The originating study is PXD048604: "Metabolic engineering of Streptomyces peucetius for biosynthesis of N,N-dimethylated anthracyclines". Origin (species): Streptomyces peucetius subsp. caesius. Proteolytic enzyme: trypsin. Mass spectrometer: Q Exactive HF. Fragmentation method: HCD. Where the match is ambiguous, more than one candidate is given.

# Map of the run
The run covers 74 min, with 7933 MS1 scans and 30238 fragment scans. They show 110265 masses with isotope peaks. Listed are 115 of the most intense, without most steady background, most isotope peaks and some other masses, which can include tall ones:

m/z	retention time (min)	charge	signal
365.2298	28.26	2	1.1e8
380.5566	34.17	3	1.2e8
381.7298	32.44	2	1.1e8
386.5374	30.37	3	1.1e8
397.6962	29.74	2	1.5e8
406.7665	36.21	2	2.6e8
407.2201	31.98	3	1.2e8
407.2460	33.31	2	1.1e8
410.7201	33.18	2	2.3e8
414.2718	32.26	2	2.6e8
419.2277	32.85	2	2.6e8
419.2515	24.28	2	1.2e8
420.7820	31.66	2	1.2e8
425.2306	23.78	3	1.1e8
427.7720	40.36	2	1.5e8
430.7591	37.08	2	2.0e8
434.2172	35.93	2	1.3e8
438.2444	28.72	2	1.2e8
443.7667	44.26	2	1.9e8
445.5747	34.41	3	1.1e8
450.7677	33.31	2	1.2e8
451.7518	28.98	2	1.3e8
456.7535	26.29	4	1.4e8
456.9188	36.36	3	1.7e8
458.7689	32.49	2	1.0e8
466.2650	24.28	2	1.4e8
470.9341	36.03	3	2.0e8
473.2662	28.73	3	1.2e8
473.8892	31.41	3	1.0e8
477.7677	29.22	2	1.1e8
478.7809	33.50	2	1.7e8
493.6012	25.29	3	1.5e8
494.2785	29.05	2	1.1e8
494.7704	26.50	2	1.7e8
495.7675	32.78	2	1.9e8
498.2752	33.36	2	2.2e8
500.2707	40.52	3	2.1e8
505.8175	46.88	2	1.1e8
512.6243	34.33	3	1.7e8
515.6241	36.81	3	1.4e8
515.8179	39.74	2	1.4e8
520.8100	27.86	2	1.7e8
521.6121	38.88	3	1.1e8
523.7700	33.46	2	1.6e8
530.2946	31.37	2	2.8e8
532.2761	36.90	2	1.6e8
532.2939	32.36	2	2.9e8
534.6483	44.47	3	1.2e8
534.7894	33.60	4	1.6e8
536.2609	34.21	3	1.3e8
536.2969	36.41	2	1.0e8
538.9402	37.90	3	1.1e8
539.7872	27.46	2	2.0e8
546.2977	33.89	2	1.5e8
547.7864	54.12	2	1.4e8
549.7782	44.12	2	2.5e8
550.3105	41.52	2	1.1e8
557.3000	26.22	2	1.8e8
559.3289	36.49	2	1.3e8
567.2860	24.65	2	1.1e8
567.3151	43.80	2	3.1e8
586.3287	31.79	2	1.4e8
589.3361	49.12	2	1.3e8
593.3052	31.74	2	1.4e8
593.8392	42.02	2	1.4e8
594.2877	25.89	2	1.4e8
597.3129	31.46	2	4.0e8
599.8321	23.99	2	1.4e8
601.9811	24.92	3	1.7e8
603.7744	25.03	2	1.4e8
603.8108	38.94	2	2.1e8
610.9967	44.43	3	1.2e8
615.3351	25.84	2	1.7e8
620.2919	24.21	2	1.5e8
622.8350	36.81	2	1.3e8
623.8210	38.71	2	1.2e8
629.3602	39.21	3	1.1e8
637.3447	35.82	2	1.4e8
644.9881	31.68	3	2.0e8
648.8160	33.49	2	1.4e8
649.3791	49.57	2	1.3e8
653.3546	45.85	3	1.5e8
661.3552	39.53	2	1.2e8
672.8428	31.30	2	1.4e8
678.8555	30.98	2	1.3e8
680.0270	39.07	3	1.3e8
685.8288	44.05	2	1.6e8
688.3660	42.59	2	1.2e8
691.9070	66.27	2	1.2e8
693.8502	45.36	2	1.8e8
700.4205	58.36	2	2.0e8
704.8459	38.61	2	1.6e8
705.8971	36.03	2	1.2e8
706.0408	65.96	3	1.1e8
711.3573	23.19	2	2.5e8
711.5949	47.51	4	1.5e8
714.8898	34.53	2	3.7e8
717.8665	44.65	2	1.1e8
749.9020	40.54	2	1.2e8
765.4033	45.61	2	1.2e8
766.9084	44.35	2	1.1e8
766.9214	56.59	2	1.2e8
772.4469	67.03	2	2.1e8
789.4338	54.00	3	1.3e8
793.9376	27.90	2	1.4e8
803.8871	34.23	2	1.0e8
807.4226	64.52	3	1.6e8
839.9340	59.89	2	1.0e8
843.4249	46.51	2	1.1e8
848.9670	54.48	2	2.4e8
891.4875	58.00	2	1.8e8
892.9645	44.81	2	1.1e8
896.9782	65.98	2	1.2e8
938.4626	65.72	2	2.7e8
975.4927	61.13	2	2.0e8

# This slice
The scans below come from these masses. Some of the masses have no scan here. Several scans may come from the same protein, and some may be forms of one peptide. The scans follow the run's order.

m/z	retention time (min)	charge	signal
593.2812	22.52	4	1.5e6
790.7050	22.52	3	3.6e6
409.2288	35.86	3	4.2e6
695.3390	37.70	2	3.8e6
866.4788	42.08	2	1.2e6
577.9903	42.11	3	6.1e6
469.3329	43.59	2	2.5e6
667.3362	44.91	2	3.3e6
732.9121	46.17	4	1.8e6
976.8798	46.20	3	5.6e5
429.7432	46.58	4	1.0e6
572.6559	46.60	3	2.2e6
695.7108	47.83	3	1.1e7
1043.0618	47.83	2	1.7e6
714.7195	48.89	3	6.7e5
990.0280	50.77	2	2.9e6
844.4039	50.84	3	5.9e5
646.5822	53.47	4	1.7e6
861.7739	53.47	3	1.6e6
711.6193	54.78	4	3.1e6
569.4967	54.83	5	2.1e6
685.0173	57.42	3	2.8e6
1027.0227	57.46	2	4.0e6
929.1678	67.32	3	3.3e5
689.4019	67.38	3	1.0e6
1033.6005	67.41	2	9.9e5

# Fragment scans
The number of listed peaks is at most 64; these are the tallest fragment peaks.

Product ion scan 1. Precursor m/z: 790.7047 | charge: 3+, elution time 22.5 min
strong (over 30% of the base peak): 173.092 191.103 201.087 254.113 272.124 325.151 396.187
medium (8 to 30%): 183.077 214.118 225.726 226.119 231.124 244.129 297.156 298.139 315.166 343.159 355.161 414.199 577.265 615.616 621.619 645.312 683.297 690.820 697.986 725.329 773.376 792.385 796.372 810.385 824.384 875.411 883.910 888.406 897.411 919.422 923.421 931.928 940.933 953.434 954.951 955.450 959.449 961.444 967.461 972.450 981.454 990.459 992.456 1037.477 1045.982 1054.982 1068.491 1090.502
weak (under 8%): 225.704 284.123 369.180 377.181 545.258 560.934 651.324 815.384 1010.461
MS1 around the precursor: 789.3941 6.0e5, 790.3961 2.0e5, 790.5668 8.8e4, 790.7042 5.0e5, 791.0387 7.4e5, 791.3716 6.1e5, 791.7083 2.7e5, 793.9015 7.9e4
Hits:
1. EAAAAYADKHQAAQHTESVEATA - 0.90
From: 1,2-phenylacetyl-CoA epoxidase subunit A (paaA, A0ABY6IBH4)
Assignments: 191.10 (y2 +TA), 201.09 (b2 +EA), 272.12 (b3 +A), 343.16 (b4 +A), 414.20 (b5 +A), 577.27 (b6 +Y), 897.41 (b17^2), 940.93 (b18^2 +S), 990.46 (b19^2 +V), 1054.98 (b20^2 +E), 1090.50 (b21^2 +A), 183.08 (b2-18), 254.11 (b3-18), 325.15 (b4-18), 396.19 (b5-18), 1010.46 (b10-18), 773.38 (b15-18^2), 824.38 (b16-17^2), 888.41 (b17-18^2), 931.93 (b18-18^2), 981.45 (b19-18^2), 1045.98 (b20-18^2), 173.09 (a2), 244.13 (a3), 315.17 (a4), 214.12 (internal-AAA), 377.18 (internal-AAAY)

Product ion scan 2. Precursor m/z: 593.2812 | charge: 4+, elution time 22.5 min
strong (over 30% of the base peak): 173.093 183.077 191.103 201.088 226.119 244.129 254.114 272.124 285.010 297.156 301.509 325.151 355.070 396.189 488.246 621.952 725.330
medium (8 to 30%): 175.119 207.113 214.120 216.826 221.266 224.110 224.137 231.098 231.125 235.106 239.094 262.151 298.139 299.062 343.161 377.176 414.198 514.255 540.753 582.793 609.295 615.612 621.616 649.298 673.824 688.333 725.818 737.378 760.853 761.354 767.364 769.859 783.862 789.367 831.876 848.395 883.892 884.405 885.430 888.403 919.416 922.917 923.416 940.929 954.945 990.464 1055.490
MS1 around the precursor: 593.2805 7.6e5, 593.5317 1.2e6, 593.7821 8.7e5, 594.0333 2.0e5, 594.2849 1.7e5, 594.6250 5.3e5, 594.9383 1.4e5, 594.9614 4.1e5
The same neutral mass as scan 1, at another charge and at about the same time. The peaks in common include that scan's b2, b3, b4, b5, b18^2, b19^2 and y2.
Hits:
1. EAAAAYADKHQAAQHTESVEATA - 0.90
From: 1,2-phenylacetyl-CoA epoxidase subunit A (paaA, A0ABY6IBH4)
Assignments: 191.10 (y2 +TA), 201.09 (b2 +EA), 272.12 (b3 +A), 343.16 (b4 +A), 414.20 (b5 +A), 940.93 (b18^2), 990.46 (b19^2 +V), 789.37 (y8-18), 183.08 (b2-18), 254.11 (b3-18), 325.15 (b4-18), 396.19 (b5-18), 888.40 (b17-18^2), 173.09 (a2), 244.13 (a3), 207.11 (internal-AY-28), 214.12 (internal-AAA), 231.10 (internal-TE), 235.11 (internal-AY)

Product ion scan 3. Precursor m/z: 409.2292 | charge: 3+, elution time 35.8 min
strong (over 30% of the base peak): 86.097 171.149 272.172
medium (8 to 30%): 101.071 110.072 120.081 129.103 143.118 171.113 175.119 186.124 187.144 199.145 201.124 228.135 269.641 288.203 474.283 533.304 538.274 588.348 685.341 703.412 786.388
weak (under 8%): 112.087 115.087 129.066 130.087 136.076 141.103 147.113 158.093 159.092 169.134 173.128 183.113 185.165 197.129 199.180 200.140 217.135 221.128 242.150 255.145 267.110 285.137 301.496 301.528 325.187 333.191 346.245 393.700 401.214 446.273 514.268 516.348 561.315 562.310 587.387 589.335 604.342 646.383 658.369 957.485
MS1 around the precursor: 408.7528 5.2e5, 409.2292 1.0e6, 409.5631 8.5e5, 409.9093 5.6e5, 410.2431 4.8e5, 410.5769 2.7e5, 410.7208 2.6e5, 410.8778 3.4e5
Hits:
1. VVAGLTFHEPR - 0.99
Assignments: 175.12 (y1 +R), 272.17 (y2 +P), 401.21 (y3 +E), 538.27 (y4 +H), 269.64 (y4^2), 685.34 (y5 +F), 786.39 (y6 +T), 393.70 (y6^2), 514.27 (y9^2 +AGL), 199.15 (b2 +VV), 158.09 (y1-17), 255.15 (y2-17), 171.15 (a2), 101.07 (internal-AG-28), 129.07 (internal-AG), 143.12 (internal-VA-28), 171.11 (internal-VA), 228.14 (internal-VAG), 242.15 (internal-AGL), 267.11 (internal-HE), 285.14 (internal-FH), 86.10 (imm(L/I)), 110.07 (imm(H)), 112.09 (imm(R-17)), 120.08 (imm(F))

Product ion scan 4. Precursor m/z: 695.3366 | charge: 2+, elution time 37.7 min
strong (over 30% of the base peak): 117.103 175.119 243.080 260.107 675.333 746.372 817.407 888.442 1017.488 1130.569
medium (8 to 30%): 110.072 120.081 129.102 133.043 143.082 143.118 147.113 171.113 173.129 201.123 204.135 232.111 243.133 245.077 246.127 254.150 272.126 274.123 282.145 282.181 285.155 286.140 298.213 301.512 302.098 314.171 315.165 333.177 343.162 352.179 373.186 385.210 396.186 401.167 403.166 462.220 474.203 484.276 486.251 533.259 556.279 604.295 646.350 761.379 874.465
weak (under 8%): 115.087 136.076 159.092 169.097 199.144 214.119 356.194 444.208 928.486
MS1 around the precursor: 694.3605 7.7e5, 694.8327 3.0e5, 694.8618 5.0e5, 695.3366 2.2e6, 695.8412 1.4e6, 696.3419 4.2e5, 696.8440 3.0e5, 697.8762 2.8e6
Hits:
1. VC(cam)LEAAAAAAEEGK - 0.99
From: 3-methyl-2-oxobutanoate dehydrogenase (2-methylpropanoyl-transferring) (OGH68_18970, A0ABY6I8M9)
Assignments: 147.11 (y1 +K), 204.14 (y2 +G), 333.18 (y3 +E), 462.22 (y4 +E), 533.26 (y5 +A), 604.30 (y6 +A), 675.33 (y7 +A), 746.37 (y8 +A), 817.41 (y9 +A), 888.44 (y10 +A), 1017.49 (y11 +E), 1130.57 (y12 +L), 260.11 (b2 +VC(cam)), 129.10 (y1-18), 315.17 (y3-18), 444.21 (y4-18), 232.11 (a2), 214.12 (internal-AAA), 272.13 (internal-EAA), 285.16 (internal-AAAA), 314.17 (internal-LEA), 343.16 (internal-EAAA), 385.21 (internal-LEAA), 401.17 (internal-AAEE), 403.17 (internal-C(cam)LE), 474.20 (internal-C(cam)LEA), 133.04 (imm(C(cam)))

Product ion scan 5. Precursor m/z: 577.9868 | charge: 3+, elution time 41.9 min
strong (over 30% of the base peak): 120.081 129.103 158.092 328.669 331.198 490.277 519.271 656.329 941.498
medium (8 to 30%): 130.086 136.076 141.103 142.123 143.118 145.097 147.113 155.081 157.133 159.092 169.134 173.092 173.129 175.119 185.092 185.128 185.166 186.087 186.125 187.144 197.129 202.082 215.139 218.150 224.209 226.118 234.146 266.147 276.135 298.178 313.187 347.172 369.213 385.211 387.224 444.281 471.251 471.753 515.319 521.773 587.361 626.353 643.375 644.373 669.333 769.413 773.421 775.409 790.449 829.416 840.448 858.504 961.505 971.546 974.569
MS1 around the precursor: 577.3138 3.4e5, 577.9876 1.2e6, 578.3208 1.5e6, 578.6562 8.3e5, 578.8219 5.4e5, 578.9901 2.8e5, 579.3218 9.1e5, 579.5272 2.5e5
Hits:
1. M(ox)KTIDQLLADGVAGKR - 0.90
Assignments: 175.12 (y1 +R), 587.36 (y6), 773.42 (y8 +AD), 387.22 (y8^2), 276.14 (b2 +M(ox)K), 490.28 (b4 +TI), 158.09 (y1-17), 313.19 (b3-64), 829.42 (b7-17), 941.50 (b8-18), 471.25 (b8-18^2), 471.75 (b8-17^2)

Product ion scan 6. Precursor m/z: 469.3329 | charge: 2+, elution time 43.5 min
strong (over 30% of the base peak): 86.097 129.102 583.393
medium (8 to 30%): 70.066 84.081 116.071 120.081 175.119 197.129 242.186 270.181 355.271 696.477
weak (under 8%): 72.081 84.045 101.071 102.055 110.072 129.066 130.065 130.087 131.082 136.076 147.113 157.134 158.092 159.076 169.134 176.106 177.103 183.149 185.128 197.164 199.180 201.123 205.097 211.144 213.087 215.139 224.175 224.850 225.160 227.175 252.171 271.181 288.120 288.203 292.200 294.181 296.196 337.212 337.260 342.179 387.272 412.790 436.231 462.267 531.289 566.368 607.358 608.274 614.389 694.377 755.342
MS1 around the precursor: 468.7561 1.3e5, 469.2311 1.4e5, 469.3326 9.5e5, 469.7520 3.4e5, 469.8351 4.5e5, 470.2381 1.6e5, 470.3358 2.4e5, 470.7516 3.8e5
Hits:
1. IKLPVVIR - 0.99
From: 3-methyl-2-oxobutanoate dehydrogenase (2-methylpropanoyl-transferring) (OGH68_18970, A0ABY6I8M9)
Assignments: 175.12 (y1 +R), 288.20 (y2 +I), 387.27 (y3 +V), 583.39 (y5 +PV), 292.20 (y5^2), 696.48 (y6 +L), 412.79 (y7^2 +K), 242.19 (b2 +IK), 355.27 (b3 +L), 158.09 (y1-17), 566.37 (y5-17), 224.18 (b2-18), 225.16 (b2-17), 337.26 (b3-18), 169.13 (internal-PV-28), 183.15 (internal-LP-28), 197.13 (internal-PV), 211.14 (internal-LP), 296.20 (internal-PVV), 70.07 (imm(P)), 72.08 (imm(V)), 84.08 (imm(K-17)), 86.10 (imm(L/I))

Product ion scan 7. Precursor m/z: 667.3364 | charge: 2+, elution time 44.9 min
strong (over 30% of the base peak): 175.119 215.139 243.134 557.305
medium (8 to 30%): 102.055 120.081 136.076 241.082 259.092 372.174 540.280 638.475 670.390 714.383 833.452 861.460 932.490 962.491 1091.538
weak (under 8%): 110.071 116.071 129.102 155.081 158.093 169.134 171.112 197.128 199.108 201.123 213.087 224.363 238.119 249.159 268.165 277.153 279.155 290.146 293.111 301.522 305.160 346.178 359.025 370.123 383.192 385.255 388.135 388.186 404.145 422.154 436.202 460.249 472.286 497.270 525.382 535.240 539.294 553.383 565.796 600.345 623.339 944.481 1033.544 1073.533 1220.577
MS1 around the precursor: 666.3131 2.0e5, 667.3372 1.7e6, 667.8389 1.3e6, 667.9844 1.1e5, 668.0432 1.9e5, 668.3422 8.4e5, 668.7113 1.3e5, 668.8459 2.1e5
Hits:
1. LEEEYLPGLDR - 0.99
From: 3-methyl-2-oxobutanoate dehydrogenase (2-methylpropanoyl-transferring) (OGH68_18970, A0ABY6I8M9)
Assignments: 175.12 (y1 +R), 290.15 (y2 +D), 460.25 (y4 +GL), 557.31 (y5 +P), 279.16 (y5^2), 670.39 (y6 +L), 833.45 (y7 +Y), 962.49 (y8 +E), 1091.54 (y9 +E), 1220.58 (y10 +E), 243.13 (b2 +LE), 372.17 (b3 +E), 158.09 (y1-17), 539.29 (y5-18), 540.28 (y5-17), 944.48 (y8-18), 1073.53 (y9-18), 215.14 (a2), 155.08 (internal-PG), 171.11 (internal-GL), 241.08 (internal-EE-18), 249.16 (internal-YL-28), 259.09 (internal-EE), 268.17 (internal-LPG), 277.15 (internal-YL), 293.11 (internal-EY), 370.12 (internal-EEE-18), 383.19 (internal-PGLD), 388.14 (internal-EEE), 404.15 (internal-EEY-18), 422.15 (internal-EEY), 535.24 (internal-EEYL), 102.06 (imm(E)), 136.08 (imm(Y))

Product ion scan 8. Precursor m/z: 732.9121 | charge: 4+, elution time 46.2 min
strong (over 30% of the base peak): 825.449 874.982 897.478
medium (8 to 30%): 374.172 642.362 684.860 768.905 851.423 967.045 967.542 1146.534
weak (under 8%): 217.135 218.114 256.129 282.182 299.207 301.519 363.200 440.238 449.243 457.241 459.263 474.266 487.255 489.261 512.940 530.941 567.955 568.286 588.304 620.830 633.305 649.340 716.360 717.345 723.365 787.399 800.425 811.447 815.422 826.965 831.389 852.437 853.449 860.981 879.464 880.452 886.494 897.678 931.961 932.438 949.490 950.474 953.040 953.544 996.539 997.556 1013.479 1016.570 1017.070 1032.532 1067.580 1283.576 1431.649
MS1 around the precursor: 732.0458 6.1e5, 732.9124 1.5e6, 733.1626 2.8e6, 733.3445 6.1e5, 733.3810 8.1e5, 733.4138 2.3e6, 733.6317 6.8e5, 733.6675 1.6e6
Hits:
1. HRRPEPVAAPEGAPALVLAVPGTPAPTTR - 0.90
Assignments: 474.27 (y4), 642.36 (y6 +PA), 800.43 (y8 +GT), 897.48 (y9 +P), 449.24 (y9^2), 996.54 (y10 +V), 1067.58 (y11 +A), 620.83 (b11^2), 649.34 (b12^2 +G), 684.86 (b13^2 +A), 489.26 (b14^3 +P), 768.91 (b15^2 +A), 512.94 (b15^3), 825.45 (b16^2 +L), 874.98 (b17^2 +V), 967.05 (b19^2 +LA), 1016.57 (b20^2 +V), 457.24 (y4-17), 363.20 (y7-18^2), 879.46 (y9-18), 880.45 (y9-17), 440.24 (y9-18^2), 256.13 (internal-PGT), 282.18 (internal-PAL), 967.54 (b19^2 13C), 1017.07 (b20^2 13C)

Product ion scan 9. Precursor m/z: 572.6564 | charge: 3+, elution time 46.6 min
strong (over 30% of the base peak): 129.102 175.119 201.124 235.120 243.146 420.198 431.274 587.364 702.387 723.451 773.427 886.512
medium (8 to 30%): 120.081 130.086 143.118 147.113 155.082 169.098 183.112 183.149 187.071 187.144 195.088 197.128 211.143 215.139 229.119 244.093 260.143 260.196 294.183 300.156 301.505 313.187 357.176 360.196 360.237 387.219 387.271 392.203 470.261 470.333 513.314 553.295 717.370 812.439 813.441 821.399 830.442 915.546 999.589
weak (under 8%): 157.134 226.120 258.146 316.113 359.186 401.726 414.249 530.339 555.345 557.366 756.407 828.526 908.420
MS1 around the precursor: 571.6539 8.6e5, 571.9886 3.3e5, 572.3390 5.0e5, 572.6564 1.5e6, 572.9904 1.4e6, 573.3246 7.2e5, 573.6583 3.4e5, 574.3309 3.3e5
Relative to scan 5, the neutral mass is about 15.99 Da lighter. Shared peaks include that scan's y1, y6, y8 and y8^2. Moved by the same mass: scan 5's b2 to 260.14.
Hits:
1. MKTIDQLLADGVAGKR - 0.98
Assignments: 175.12 (y1 +R), 360.24 (y3 +GK), 431.27 (y4 +A), 530.34 (y5 +V), 587.36 (y6 +G), 294.18 (y6^2), 702.39 (y7 +D), 773.43 (y8 +A), 387.22 (y8^2), 886.51 (y9 +L), 999.59 (y10 +L), 260.14 (b2 +MK), 717.37 (b6), 359.19 (b6^2), 830.44 (b7 +L), 414.25 (y4-17), 513.31 (y5-17), 756.41 (y8-17), 812.44 (b7-18), 244.09 (internal-ADG), 300.16 (internal-LAD), 357.18 (internal-IDQ), 470.26 (internal-IDQL)

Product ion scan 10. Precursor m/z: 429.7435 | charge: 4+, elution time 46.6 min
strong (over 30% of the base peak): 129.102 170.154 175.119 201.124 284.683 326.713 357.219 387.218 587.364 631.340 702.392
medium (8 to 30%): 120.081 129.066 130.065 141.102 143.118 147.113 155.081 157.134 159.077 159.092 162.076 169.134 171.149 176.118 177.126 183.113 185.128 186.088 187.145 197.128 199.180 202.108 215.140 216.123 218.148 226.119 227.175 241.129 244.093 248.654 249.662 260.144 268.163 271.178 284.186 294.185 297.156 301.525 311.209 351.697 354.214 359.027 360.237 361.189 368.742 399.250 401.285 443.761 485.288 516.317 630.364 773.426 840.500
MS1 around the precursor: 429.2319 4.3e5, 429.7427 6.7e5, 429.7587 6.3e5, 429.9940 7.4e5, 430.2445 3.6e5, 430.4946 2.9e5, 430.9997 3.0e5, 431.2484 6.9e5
Same neutral mass as scan 9, in a different charge state and at about the same time. Recurring here: that scan's b2, y1, y3, y6, y6^2, y7, y8 and y8^2.
Hits:
1. MKTIDQLLADGVAGKR - 0.99
Assignments: 175.12 (y1 +R), 360.24 (y3 +GK), 587.36 (y6 +GVA), 294.19 (y6^2), 702.39 (y7 +D), 351.70 (y7^2), 773.43 (y8 +A), 387.22 (y8^2), 443.76 (y9^2 +L), 260.14 (b2 +MK), 361.19 (b3 +T), 244.09 (internal-ADG)

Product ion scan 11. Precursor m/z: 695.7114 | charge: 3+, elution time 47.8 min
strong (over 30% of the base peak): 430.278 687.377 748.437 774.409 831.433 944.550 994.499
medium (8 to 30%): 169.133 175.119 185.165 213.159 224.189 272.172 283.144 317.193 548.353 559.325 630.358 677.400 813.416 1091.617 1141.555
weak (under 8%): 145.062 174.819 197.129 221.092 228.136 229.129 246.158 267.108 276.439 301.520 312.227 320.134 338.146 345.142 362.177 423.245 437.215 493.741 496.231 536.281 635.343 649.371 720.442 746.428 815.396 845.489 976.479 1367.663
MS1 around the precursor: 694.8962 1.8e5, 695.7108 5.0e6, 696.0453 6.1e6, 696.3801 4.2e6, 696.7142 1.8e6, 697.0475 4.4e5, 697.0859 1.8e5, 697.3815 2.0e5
Hits:
1. LVVVHEAPVFYGSGAEIAAR - 0.99
From: 3-methyl-2-oxobutanoate dehydrogenase (2-methylpropanoyl-transferring) (OGH68_18970, A0ABY6I8M9)
Assignments: 175.12 (y1 +R), 246.16 (y2 +A), 317.19 (y3 +A), 430.28 (y4 +I), 559.33 (y5 +E), 630.36 (y6 +A), 687.38 (y7 +G), 774.41 (y8 +S), 831.43 (y9 +G), 994.50 (y10 +Y), 1141.56 (y11 +F), 213.16 (b2 +LV), 312.23 (b3 +V), 548.35 (b5 +VH), 677.40 (b6 +E), 748.44 (b7 +A), 845.49 (b8 +P), 423.25 (b8^2), 944.55 (b9 +V), 1091.62 (b10 +F), 229.13 (y2-17), 813.42 (y9-18), 976.48 (y10-18), 185.17 (a2), 720.44 (a7), 145.06 (internal-GS), 169.13 (internal-PV-28), 197.13 (internal-PV), 221.09 (internal-YG), 267.11 (internal-HE), 320.13 (internal-HEA-18), 338.15 (internal-HEA), 345.14 (internal-SGAE), 437.22 (internal-VHEA)

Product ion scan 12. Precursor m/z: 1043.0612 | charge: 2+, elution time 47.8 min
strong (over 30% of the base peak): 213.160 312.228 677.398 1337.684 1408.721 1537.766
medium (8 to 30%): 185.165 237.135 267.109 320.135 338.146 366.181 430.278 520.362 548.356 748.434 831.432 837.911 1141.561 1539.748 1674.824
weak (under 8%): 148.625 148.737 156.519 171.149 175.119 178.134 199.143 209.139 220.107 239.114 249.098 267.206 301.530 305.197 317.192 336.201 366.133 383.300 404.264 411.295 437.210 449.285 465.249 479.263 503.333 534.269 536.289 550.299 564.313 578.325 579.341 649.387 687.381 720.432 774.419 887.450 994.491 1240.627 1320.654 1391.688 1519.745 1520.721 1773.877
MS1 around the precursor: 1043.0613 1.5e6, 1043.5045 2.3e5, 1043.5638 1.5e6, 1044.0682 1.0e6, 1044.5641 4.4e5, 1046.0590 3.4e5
The same neutral mass as scan 11, in a different charge state and at about the same time. The peaks in common include scan 11's b7, y1, y3, y4, y7, y9, y10 and y11.
Hits:
1. LVVVHEAPVFYGSGAEIAAR - 0.99
From: 3-methyl-2-oxobutanoate dehydrogenase (2-methylpropanoyl-transferring) (OGH68_18970, A0ABY6I8M9)
Assignments: 175.12 (y1 +R), 317.19 (y3 +AA), 430.28 (y4 +I), 687.38 (y7 +GAE), 831.43 (y9 +GS), 994.49 (y10 +Y), 1141.56 (y11 +F), 1240.63 (y12 +V), 1337.68 (y13 +P), 1408.72 (y14 +A), 1537.77 (y15 +E), 1674.82 (y16 +H), 837.91 (y16^2), 1773.88 (y17 +V), 887.45 (y17^2), 213.16 (b2 +LV), 312.23 (b3 +V), 411.30 (b4 +V), 548.36 (b5 +H), 677.40 (b6 +E), 748.43 (b7 +A), 1320.65 (y13-17), 1391.69 (y14-17), 1519.75 (y15-18), 185.17 (a2), 383.30 (a4), 520.36 (a5), 171.15 (internal-VV-28), 199.14 (internal-VV), 209.14 (internal-VH-28), 237.14 (internal-VH), 239.11 (internal-HE-28), 249.10 (internal-HE-18), 267.11 (internal-HE), 320.14 (internal-HEA-18), 336.20 (internal-VVH), 338.15 (internal-HEA), 465.25 (internal-VVHE)

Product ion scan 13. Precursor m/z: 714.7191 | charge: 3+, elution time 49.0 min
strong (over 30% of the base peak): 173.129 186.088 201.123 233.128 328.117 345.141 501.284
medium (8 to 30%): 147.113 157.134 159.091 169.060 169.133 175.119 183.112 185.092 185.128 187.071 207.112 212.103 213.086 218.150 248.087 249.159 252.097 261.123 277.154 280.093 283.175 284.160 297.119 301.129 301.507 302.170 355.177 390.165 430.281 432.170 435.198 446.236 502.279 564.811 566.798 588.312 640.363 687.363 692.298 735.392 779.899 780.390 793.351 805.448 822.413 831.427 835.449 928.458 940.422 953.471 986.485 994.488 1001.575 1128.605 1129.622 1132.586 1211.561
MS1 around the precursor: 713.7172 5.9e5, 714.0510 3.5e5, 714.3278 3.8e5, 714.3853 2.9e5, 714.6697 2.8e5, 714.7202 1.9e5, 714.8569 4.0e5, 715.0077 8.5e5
Hits:
1. (cam)-LVVVHEAPVFYGSGAEIAAR - 0.15
2. LVVVH(cam)EAPVFYGSGAEIAAR - 0.15
3. another sequence or form - 0.70
From: 3-methyl-2-oxobutanoate dehydrogenase (2-methylpropanoyl-transferring) (OGH68_18970, A0ABY6I8M9), if the peptide is right
Assignments (best match): 175.12 (y1 +R), 430.28 (y4 +IAA), 687.36 (y7 +GAE), 831.43 (y9 +GS), 994.49 (y10 +Y), 805.45 (b7), 1001.58 (b9 +PV), 501.28 (b9^2), 928.46 (y18-17^2)

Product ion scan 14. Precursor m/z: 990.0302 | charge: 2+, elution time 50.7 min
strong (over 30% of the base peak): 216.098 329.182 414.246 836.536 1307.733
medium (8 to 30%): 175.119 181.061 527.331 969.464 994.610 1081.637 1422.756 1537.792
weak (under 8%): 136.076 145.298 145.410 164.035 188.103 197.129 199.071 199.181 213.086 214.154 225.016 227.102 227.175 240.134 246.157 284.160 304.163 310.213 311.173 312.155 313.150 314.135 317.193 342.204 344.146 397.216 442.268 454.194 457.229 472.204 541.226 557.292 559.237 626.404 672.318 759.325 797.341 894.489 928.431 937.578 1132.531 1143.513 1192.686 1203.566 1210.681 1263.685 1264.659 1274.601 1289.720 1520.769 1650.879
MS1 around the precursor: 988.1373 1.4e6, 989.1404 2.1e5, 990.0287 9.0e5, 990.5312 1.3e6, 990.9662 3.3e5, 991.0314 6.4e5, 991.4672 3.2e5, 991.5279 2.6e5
Hits:
1. SQIIDDPESGTPLVIPAAR - 0.99
Assignments: 175.12 (y1 +R), 246.16 (y2 +A), 317.19 (y3 +A), 414.25 (y4 +P), 527.33 (y5 +I), 626.40 (y6 +V), 836.54 (y8 +PL), 937.58 (y9 +T), 994.61 (y10 +G), 1081.64 (y11 +S), 1210.68 (y12 +E), 1307.73 (y13 +P), 1422.76 (y14 +D), 1537.79 (y15 +D), 1650.88 (y16 +I), 216.10 (b2 +SQ), 329.18 (b3 +I), 442.27 (b4 +I), 557.29 (b5 +D), 672.32 (b6 +D), 1143.51 (b11), 397.22 (y4-17), 1192.69 (y12-18), 1289.72 (y13-18), 1520.77 (y15-17), 199.07 (b2-17), 311.17 (b3-18), 312.16 (b3-17), 188.10 (a2), 199.18 (internal-II-28), 213.09 (internal-DP), 227.10 (internal-PE), 227.18 (internal-II), 240.13 (internal-PAA), 310.21 (internal-PLV), 314.14 (internal-PES), 342.20 (internal-IID), 344.15 (internal-IDD), 457.23 (internal-IIDD), 472.20 (internal-PESGT)

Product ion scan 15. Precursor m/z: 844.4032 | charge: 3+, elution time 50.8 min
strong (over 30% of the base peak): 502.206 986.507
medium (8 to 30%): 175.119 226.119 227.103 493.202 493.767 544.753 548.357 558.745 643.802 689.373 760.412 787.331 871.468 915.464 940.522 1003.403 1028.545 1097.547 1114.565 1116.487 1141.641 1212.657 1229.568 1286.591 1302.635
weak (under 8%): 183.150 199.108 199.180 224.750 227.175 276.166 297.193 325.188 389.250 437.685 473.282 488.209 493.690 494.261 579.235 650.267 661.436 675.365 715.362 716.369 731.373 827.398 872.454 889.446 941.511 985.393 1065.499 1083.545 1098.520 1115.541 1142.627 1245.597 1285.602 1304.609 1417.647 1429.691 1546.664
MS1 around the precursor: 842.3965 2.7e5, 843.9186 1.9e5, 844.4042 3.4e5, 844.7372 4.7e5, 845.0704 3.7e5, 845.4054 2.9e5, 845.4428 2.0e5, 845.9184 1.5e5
Hits:
1. (pyro)-QMAQHAHSEIIGMQPEANWITR - 0.99
From: 1,2-phenylacetyl-CoA epoxidase subunit A (paaA, A0ABY6IBH4)
Assignments: 175.12 (y1 +R), 276.17 (y2 +T), 389.25 (y3 +I), 689.37 (y5 +NW), 760.41 (y6 +A), 889.45 (y7 +E), 986.51 (y8 +P), 1114.57 (y9 +Q), 1245.60 (y10 +M), 1302.64 (y11 +G), 579.24 (b5), 650.27 (b6 +A), 787.33 (b7 +H), 437.69 (b8^2 +S), 1003.40 (b9 +E), 502.21 (b9^2), 1116.49 (b10 +I), 558.75 (b10^2), 1229.57 (b11 +I), 1286.59 (b12 +G), 643.80 (b12^2), 1417.65 (b13 +M), 1097.55 (y9-17), 1285.60 (y11-17), 985.39 (b9-18), 493.20 (b9-18^2), 493.69 (b9-17^2), 199.11 (internal-PE-28), 199.18 (internal-II-28), 226.12 (internal-QP), 227.10 (internal-PE), 227.18 (internal-II)

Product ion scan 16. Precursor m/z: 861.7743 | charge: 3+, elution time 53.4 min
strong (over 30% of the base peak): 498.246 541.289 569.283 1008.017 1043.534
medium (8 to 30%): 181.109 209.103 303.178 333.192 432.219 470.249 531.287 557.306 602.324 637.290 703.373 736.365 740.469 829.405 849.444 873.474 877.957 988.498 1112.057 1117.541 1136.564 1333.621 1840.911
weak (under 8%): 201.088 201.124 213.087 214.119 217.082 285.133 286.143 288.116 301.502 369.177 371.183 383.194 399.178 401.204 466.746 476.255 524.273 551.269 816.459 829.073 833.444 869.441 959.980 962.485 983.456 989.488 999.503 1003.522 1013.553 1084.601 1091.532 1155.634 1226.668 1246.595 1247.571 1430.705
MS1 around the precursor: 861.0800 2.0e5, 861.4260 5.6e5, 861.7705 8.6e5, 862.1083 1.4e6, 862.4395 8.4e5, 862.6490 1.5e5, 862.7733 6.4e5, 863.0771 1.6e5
Relative to scan 7, the neutral mass is about 1249.64 Da heavier. Shared peaks include that scan's y5, y7, y8 and y9.
Hits:
1. VGGFHAPYPPARLEEEYLPGLDR - 0.90
From: 3-methyl-2-oxobutanoate dehydrogenase (2-methylpropanoyl-transferring) (OGH68_18970, A0ABY6I8M9)
Assignments: 557.31 (y5), 833.44 (y7 +YL), 962.49 (y8 +E), 1091.53 (y9 +E), 877.96 (y15^2), 1008.02 (y17^2 +PY), 1043.53 (y18^2 +A), 1112.06 (y19^2 +H), 214.12 (b3 +VGG), 498.25 (b5 +FH), 569.28 (b6 +A), 829.41 (b8 +PY), 869.44 (y15-17^2), 999.50 (y17-17^2), 551.27 (b6-18), 470.25 (a5), 541.29 (a6), 181.11 (internal-HA-28), 209.10 (internal-HA), 285.13 (internal-FH), 383.19 (internal-PGLD), 399.18 (internal-GGFH)

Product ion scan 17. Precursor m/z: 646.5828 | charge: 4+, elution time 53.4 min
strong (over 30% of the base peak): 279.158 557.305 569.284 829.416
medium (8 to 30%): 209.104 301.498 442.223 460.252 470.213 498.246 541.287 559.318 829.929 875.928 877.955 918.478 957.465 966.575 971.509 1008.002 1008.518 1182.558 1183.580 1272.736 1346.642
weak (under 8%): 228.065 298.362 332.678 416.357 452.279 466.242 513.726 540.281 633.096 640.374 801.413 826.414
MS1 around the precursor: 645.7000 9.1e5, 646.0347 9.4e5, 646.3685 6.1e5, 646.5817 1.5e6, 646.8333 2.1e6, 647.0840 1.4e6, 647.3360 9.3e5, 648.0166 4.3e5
The same neutral mass as scan 16, at another charge and at about the same time. The peaks in common include that scan's b5, b6, y5, y15^2 and y17^2.
Hits:
1. VGGFHAPYPPARLEEEYLPGLDR - 0.90
From: 3-methyl-2-oxobutanoate dehydrogenase (2-methylpropanoyl-transferring) (OGH68_18970, A0ABY6I8M9)
Assignments: 460.25 (y4), 557.31 (y5 +P), 279.16 (y5^2), 877.96 (y15^2), 1008.00 (y17^2 +PY), 498.25 (b5), 569.28 (b6 +A), 875.93 (b16^2), 957.47 (b17^2 +Y), 540.28 (y5-17), 541.29 (a6), 209.10 (internal-HA)

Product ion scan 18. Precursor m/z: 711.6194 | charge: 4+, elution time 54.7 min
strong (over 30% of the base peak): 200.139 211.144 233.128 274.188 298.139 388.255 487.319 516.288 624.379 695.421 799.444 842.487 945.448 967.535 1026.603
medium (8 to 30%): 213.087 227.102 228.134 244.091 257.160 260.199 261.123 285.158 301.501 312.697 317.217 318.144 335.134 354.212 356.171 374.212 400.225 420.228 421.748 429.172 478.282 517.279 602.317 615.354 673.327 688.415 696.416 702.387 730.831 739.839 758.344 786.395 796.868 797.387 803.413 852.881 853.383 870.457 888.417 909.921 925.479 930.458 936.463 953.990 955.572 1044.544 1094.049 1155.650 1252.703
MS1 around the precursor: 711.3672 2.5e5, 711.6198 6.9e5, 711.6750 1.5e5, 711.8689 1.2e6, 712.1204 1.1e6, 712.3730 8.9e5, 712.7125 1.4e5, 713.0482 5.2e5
Hits:
1. IPYGGGIGAVEHHSESPEALFAHVAGLK - 0.90
From: 3-methyl-2-oxobutanoate dehydrogenase (2-methylpropanoyl-transferring) (OGH68_18970, A0ABY6I8M9)
Assignments: 260.20 (y2 +LK), 317.22 (y3 +G), 388.26 (y4 +A), 487.32 (y5 +V), 624.38 (y6 +H), 312.70 (y6^2), 695.42 (y7 +A), 842.49 (y8 +F), 421.75 (y8^2), 955.57 (y9 +L), 478.28 (y9^2), 1026.60 (y10 +A), 1155.65 (y11 +E), 1252.70 (y12 +P), 211.14 (b2 +IP), 374.21 (b3 +Y), 786.40 (b23^3), 228.13 (internal-GGI), 285.16 (internal-GGGI), 298.14 (internal-PEA), 318.14 (internal-PYG), 335.13 (internal-YGGG), 356.17 (internal-FAH)

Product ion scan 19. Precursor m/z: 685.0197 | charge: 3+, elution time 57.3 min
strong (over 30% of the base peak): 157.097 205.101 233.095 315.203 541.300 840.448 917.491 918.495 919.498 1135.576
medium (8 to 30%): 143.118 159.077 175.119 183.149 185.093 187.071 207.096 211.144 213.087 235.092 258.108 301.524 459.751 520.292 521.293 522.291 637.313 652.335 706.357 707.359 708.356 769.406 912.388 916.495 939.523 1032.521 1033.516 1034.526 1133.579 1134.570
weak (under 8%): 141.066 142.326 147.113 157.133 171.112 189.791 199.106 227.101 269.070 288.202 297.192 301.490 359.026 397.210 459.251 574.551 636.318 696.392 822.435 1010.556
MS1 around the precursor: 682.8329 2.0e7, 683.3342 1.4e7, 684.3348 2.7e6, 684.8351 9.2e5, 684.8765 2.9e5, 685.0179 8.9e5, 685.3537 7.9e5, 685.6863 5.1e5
Hits:
1. GEAAEEITEIAVAVEPEPAK - 0.90
Assignments: 147.11 (y1 +K), 315.20 (y3 +PA), 541.30 (y5 +PE), 769.41 (y7 +VE), 840.45 (y8 +A), 939.52 (y9 +V), 1010.56 (y10 +A), 187.07 (b2 +GE), 258.11 (b3 +A), 297.19 (y3-18), 652.34 (y6-18), 822.44 (y8-18), 912.39 (b9-18), 159.08 (a2), 397.21 (internal-AVEP)

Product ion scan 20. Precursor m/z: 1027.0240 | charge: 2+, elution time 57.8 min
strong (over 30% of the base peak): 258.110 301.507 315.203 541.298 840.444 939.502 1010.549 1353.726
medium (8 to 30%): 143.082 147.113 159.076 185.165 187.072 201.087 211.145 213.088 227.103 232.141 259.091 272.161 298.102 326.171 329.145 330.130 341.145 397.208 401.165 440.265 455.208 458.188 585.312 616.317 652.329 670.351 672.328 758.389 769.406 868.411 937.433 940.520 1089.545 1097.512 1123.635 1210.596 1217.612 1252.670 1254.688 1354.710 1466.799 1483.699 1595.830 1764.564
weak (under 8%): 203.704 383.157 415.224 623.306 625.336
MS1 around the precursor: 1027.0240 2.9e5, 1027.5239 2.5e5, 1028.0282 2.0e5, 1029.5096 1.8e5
Same neutral mass as scan 19, at another charge and at about the same time. Recurring here: that scan's b3, y1, y3, y5, y7, y8, y9 and y10.
Hits:
1. GEAAEEITEIAVAVEPEPAK - 0.99
Assignments: 147.11 (y1 +K), 315.20 (y3 +PA), 541.30 (y5 +PE), 670.35 (y6 +E), 769.41 (y7 +V), 840.44 (y8 +A), 939.50 (y9 +V), 1010.55 (y10 +A), 1123.64 (y11 +I), 1252.67 (y12 +E), 1353.73 (y13 +T), 1466.80 (y14 +I), 1595.83 (y15 +E), 187.07 (b2 +GE), 258.11 (b3 +A), 329.15 (b4 +A), 458.19 (b5 +E), 652.33 (y6-18), 159.08 (a2), 143.08 (internal-AA), 201.09 (internal-EA), 227.10 (internal-EP), 259.09 (internal-EE), 326.17 (internal-VEP), 330.13 (internal-AEE), 397.21 (internal-AVEP), 401.17 (internal-EAAE)

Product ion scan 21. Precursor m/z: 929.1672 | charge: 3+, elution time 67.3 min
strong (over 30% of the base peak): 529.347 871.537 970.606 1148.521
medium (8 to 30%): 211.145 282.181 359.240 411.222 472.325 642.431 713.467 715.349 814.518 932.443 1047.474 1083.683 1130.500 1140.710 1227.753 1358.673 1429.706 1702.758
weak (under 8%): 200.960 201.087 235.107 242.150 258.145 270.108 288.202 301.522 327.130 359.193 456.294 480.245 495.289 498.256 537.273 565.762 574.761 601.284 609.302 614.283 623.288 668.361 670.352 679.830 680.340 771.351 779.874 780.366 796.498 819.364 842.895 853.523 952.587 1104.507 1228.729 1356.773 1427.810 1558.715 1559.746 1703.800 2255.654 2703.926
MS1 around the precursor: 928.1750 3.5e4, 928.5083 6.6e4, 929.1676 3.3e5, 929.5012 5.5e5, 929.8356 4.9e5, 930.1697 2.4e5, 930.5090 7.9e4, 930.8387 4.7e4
Hits:
1. DFGEDRVIDTPLAESGIVGTAIGLALR - 0.99
From: 3-methyl-2-oxobutanoate dehydrogenase (2-methylpropanoyl-transferring) (OGH68_18970, A0ABY6I8M9)
Assignments: 288.20 (y2 +LR), 359.24 (y3 +A), 472.33 (y4 +L), 529.35 (y5 +G), 642.43 (y6 +I), 713.47 (y7 +A), 814.52 (y8 +T), 871.54 (y9 +G), 970.61 (y10 +V), 1083.68 (y11 +I), 1140.71 (y12 +G), 1227.75 (y13 +S), 1356.77 (y14 +E), 1427.81 (y15 +A), 819.36 (b7), 932.44 (b8 +I), 1047.47 (b9 +D), 1148.52 (b10 +T), 574.76 (b10^2), 623.29 (b11^2 +P), 1358.67 (b12 +L), 679.83 (b12^2), 1429.71 (b13 +A), 715.35 (b13^2), 1558.72 (b14 +E), 779.87 (b14^2), 796.50 (y8-18), 853.52 (y9-18), 952.59 (y10-18), 1130.50 (b10-18), 565.76 (b10-18^2), 614.28 (b11-18^2), 771.35 (b14-17^2), 842.90 (b16-18^2), 235.11 (a2), 201.09 (internal-AE), 211.15 (internal-PL), 242.15 (internal-AIG), 258.15 (internal-SGI), 282.18 (internal-PLA), 411.22 (internal-PLAE), 498.26 (internal-PLAES)

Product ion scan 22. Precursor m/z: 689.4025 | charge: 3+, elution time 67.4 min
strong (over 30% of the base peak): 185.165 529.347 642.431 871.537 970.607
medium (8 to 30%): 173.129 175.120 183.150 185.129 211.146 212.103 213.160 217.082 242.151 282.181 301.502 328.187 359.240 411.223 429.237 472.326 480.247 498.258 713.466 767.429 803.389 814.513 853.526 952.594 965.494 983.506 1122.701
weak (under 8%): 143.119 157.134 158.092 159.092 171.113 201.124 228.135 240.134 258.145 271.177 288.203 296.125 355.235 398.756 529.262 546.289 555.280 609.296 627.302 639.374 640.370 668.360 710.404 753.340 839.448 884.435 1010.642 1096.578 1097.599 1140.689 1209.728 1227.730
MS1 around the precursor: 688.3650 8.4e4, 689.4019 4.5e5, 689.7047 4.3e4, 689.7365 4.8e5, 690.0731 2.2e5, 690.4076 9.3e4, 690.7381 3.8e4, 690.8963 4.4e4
Relative to scan 21, this peptide measures about 719.29 Da lighter. Recurring here: that scan's y4, y5, y6, y7, y8, y9, y10 and y13. Shifted by that mass: scan 21's b9 to 328.19 (b3 here), b10 to 429.24 (b4 here), b12 to 639.37 (b6 here), b13 to 710.40 (b7 here).
Hits:
1. VIDTPLAESGIVGTAIGLALR - 0.99
From: 3-methyl-2-oxobutanoate dehydrogenase (2-methylpropanoyl-transferring) (OGH68_18970, A0ABY6I8M9)
Assignments: 175.12 (y1 +R), 288.20 (y2 +L), 359.24 (y3 +A), 472.33 (y4 +L), 529.35 (y5 +G), 642.43 (y6 +I), 713.47 (y7 +A), 814.51 (y8 +T), 871.54 (y9 +G), 970.61 (y10 +V), 1227.73 (y13 +SGI), 213.16 (b2 +VI), 328.19 (b3 +D), 429.24 (b4 +T), 639.37 (b6 +PL), 710.40 (b7 +A), 839.45 (b8 +E), 983.51 (b10 +SG), 1096.58 (b11 +I), 158.09 (y1-17), 271.18 (y2-17), 398.76 (y8-18^2), 853.53 (y9-18), 952.59 (y10-18), 1122.70 (y12-18), 1209.73 (y13-18), 411.22 (b4-18), 965.49 (b10-18), 185.17 (a2), 143.12 (internal-GI-28), 157.13 (internal-LA-28), 171.11 (internal-GI), 183.15 (internal-PL-28), 185.13 (internal-LA), 211.15 (internal-PL), 217.08 (internal-DT), 240.13 (internal-SGI-18), 242.15 (internal-AIG), 258.15 (internal-SGI), 282.18 (internal-PLA), 355.24 (internal-AIGL), 498.26 (internal-PLAES), 555.28 (internal-PLAESG)

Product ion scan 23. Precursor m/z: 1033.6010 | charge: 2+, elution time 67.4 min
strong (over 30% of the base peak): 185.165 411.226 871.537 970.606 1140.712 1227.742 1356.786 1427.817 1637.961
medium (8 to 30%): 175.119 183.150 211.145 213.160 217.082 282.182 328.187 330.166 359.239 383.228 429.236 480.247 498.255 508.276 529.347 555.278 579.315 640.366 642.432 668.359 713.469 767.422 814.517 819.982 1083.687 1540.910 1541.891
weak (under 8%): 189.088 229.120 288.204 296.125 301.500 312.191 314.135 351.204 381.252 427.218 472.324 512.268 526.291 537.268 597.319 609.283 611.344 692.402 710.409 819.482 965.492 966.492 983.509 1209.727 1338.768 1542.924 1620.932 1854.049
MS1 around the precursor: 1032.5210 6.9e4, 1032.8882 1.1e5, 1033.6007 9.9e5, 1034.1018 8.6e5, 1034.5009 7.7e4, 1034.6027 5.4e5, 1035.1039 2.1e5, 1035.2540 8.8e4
Same neutral mass as scan 22, in a different charge state and at about the same time. The peaks in common include that scan's y4, y5, y6, y7, y8, y9, y10 and y13.
Hits:
1. VIDTPLAESGIVGTAIGLALR - 0.99
From: 3-methyl-2-oxobutanoate dehydrogenase (2-methylpropanoyl-transferring) (OGH68_18970, A0ABY6I8M9)
Assignments: 175.12 (y1 +R), 288.20 (y2 +L), 359.24 (y3 +A), 472.32 (y4 +L), 529.35 (y5 +G), 642.43 (y6 +I), 713.47 (y7 +A), 814.52 (y8 +T), 871.54 (y9 +G), 970.61 (y10 +V), 1083.69 (y11 +I), 1140.71 (y12 +G), 1227.74 (y13 +S), 1356.79 (y14 +E), 1427.82 (y15 +A), 1540.91 (y16 +L), 1637.96 (y17 +P), 819.48 (y17^2), 1854.05 (y19 +DT), 213.16 (b2 +VI), 328.19 (b3 +D), 429.24 (b4 +T), 526.29 (b5 +P), 710.41 (b7 +LA), 983.51 (b10 +ESG), 1209.73 (y13-18), 1338.77 (y14-18), 1620.93 (y17-17), 411.23 (b4-18), 508.28 (b5-18), 692.40 (b7-18), 965.49 (b10-18), 185.17 (a2), 183.15 (internal-PL-28), 189.09 (internal-DT-28), 211.15 (internal-PL), 217.08 (internal-DT), 229.12 (internal-ID), 282.18 (internal-PLA), 296.13 (internal-DTP-18), 312.19 (internal-TPL), 314.14 (internal-DTP), 330.17 (internal-IDT), 383.23 (internal-TPLA), 427.22 (internal-IDTP), 498.26 (internal-PLAES), 555.28 (internal-PLAESG), 819.98 (y17^2 13C), 966.49 (b10-18 13C)

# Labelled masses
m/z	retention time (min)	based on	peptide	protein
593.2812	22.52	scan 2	EAAAAYADKHQAAQHTESVEATA	paaA
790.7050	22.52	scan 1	EAAAAYADKHQAAQHTESVEATA	paaA
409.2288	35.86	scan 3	VVAGLTFHEPR	-
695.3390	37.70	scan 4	VC(cam)LEAAAAAAEEGK	3-methyl-2-oxobutanoate dehydrogenase (2-methylpropanoyl-transferring) (A0ABY6I8M9)
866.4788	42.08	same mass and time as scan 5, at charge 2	M(ox)KTIDQLLADGVAGKR	-
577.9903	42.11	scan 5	M(ox)KTIDQLLADGVAGKR	-
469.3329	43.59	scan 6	IKLPVVIR	3-methyl-2-oxobutanoate dehydrogenase (2-methylpropanoyl-transferring) (A0ABY6I8M9)
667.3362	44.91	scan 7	LEEEYLPGLDR	3-methyl-2-oxobutanoate dehydrogenase (2-methylpropanoyl-transferring) (A0ABY6I8M9)
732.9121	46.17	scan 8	HRRPEPVAAPEGAPALVLAVPGTPAPTTR	-
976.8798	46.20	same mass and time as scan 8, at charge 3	HRRPEPVAAPEGAPALVLAVPGTPAPTTR	-
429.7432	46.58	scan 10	MKTIDQLLADGVAGKR	-
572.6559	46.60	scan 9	MKTIDQLLADGVAGKR	-
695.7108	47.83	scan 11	LVVVHEAPVFYGSGAEIAAR	3-methyl-2-oxobutanoate dehydrogenase (2-methylpropanoyl-transferring) (A0ABY6I8M9)
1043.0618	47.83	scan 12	LVVVHEAPVFYGSGAEIAAR	3-methyl-2-oxobutanoate dehydrogenase (2-methylpropanoyl-transferring) (A0ABY6I8M9)
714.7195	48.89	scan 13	(cam)-LVVVHEAPVFYGSGAEIAAR (only a guess)	3-methyl-2-oxobutanoate dehydrogenase (2-methylpropanoyl-transferring) (A0ABY6I8M9), if the peptide is right
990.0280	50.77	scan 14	SQIIDDPESGTPLVIPAAR	-
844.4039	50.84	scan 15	(pyro)-QMAQHAHSEIIGMQPEANWITR	paaA
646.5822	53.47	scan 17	VGGFHAPYPPARLEEEYLPGLDR	3-methyl-2-oxobutanoate dehydrogenase (2-methylpropanoyl-transferring) (A0ABY6I8M9)
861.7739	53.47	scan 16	VGGFHAPYPPARLEEEYLPGLDR	3-methyl-2-oxobutanoate dehydrogenase (2-methylpropanoyl-transferring) (A0ABY6I8M9)
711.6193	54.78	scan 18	IPYGGGIGAVEHHSESPEALFAHVAGLK	3-methyl-2-oxobutanoate dehydrogenase (2-methylpropanoyl-transferring) (A0ABY6I8M9)
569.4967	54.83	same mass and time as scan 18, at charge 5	IPYGGGIGAVEHHSESPEALFAHVAGLK	3-methyl-2-oxobutanoate dehydrogenase (2-methylpropanoyl-transferring) (A0ABY6I8M9)
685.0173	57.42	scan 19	GEAAEEITEIAVAVEPEPAK	-
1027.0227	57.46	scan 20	GEAAEEITEIAVAVEPEPAK	-
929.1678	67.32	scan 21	DFGEDRVIDTPLAESGIVGTAIGLALR	3-methyl-2-oxobutanoate dehydrogenase (2-methylpropanoyl-transferring) (A0ABY6I8M9)
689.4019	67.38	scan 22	VIDTPLAESGIVGTAIGLALR	3-methyl-2-oxobutanoate dehydrogenase (2-methylpropanoyl-transferring) (A0ABY6I8M9)
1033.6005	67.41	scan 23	VIDTPLAESGIVGTAIGLALR	3-methyl-2-oxobutanoate dehydrogenase (2-methylpropanoyl-transferring) (A0ABY6I8M9)

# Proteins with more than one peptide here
- Scans 1, 2 and 15: 2 peptides of 1,2-phenylacetyl-CoA epoxidase subunit A (paaA, A0ABY6IBH4). These scans cover residues 40-61 and 300-322 of its 322 residues.
- Scans 4, 6, 7, 11, 12, 16, 17, 18, 21, 22 and 23: 8 peptides of 3-methyl-2-oxobutanoate dehydrogenase (2-methylpropanoyl-transferring) (OGH68_18970, A0ABY6I8M9). These scans cover residues 49-75, 111-146, 217-230, 258-277 and 293-315 of its 326 residues. Scan 13 may belong here too.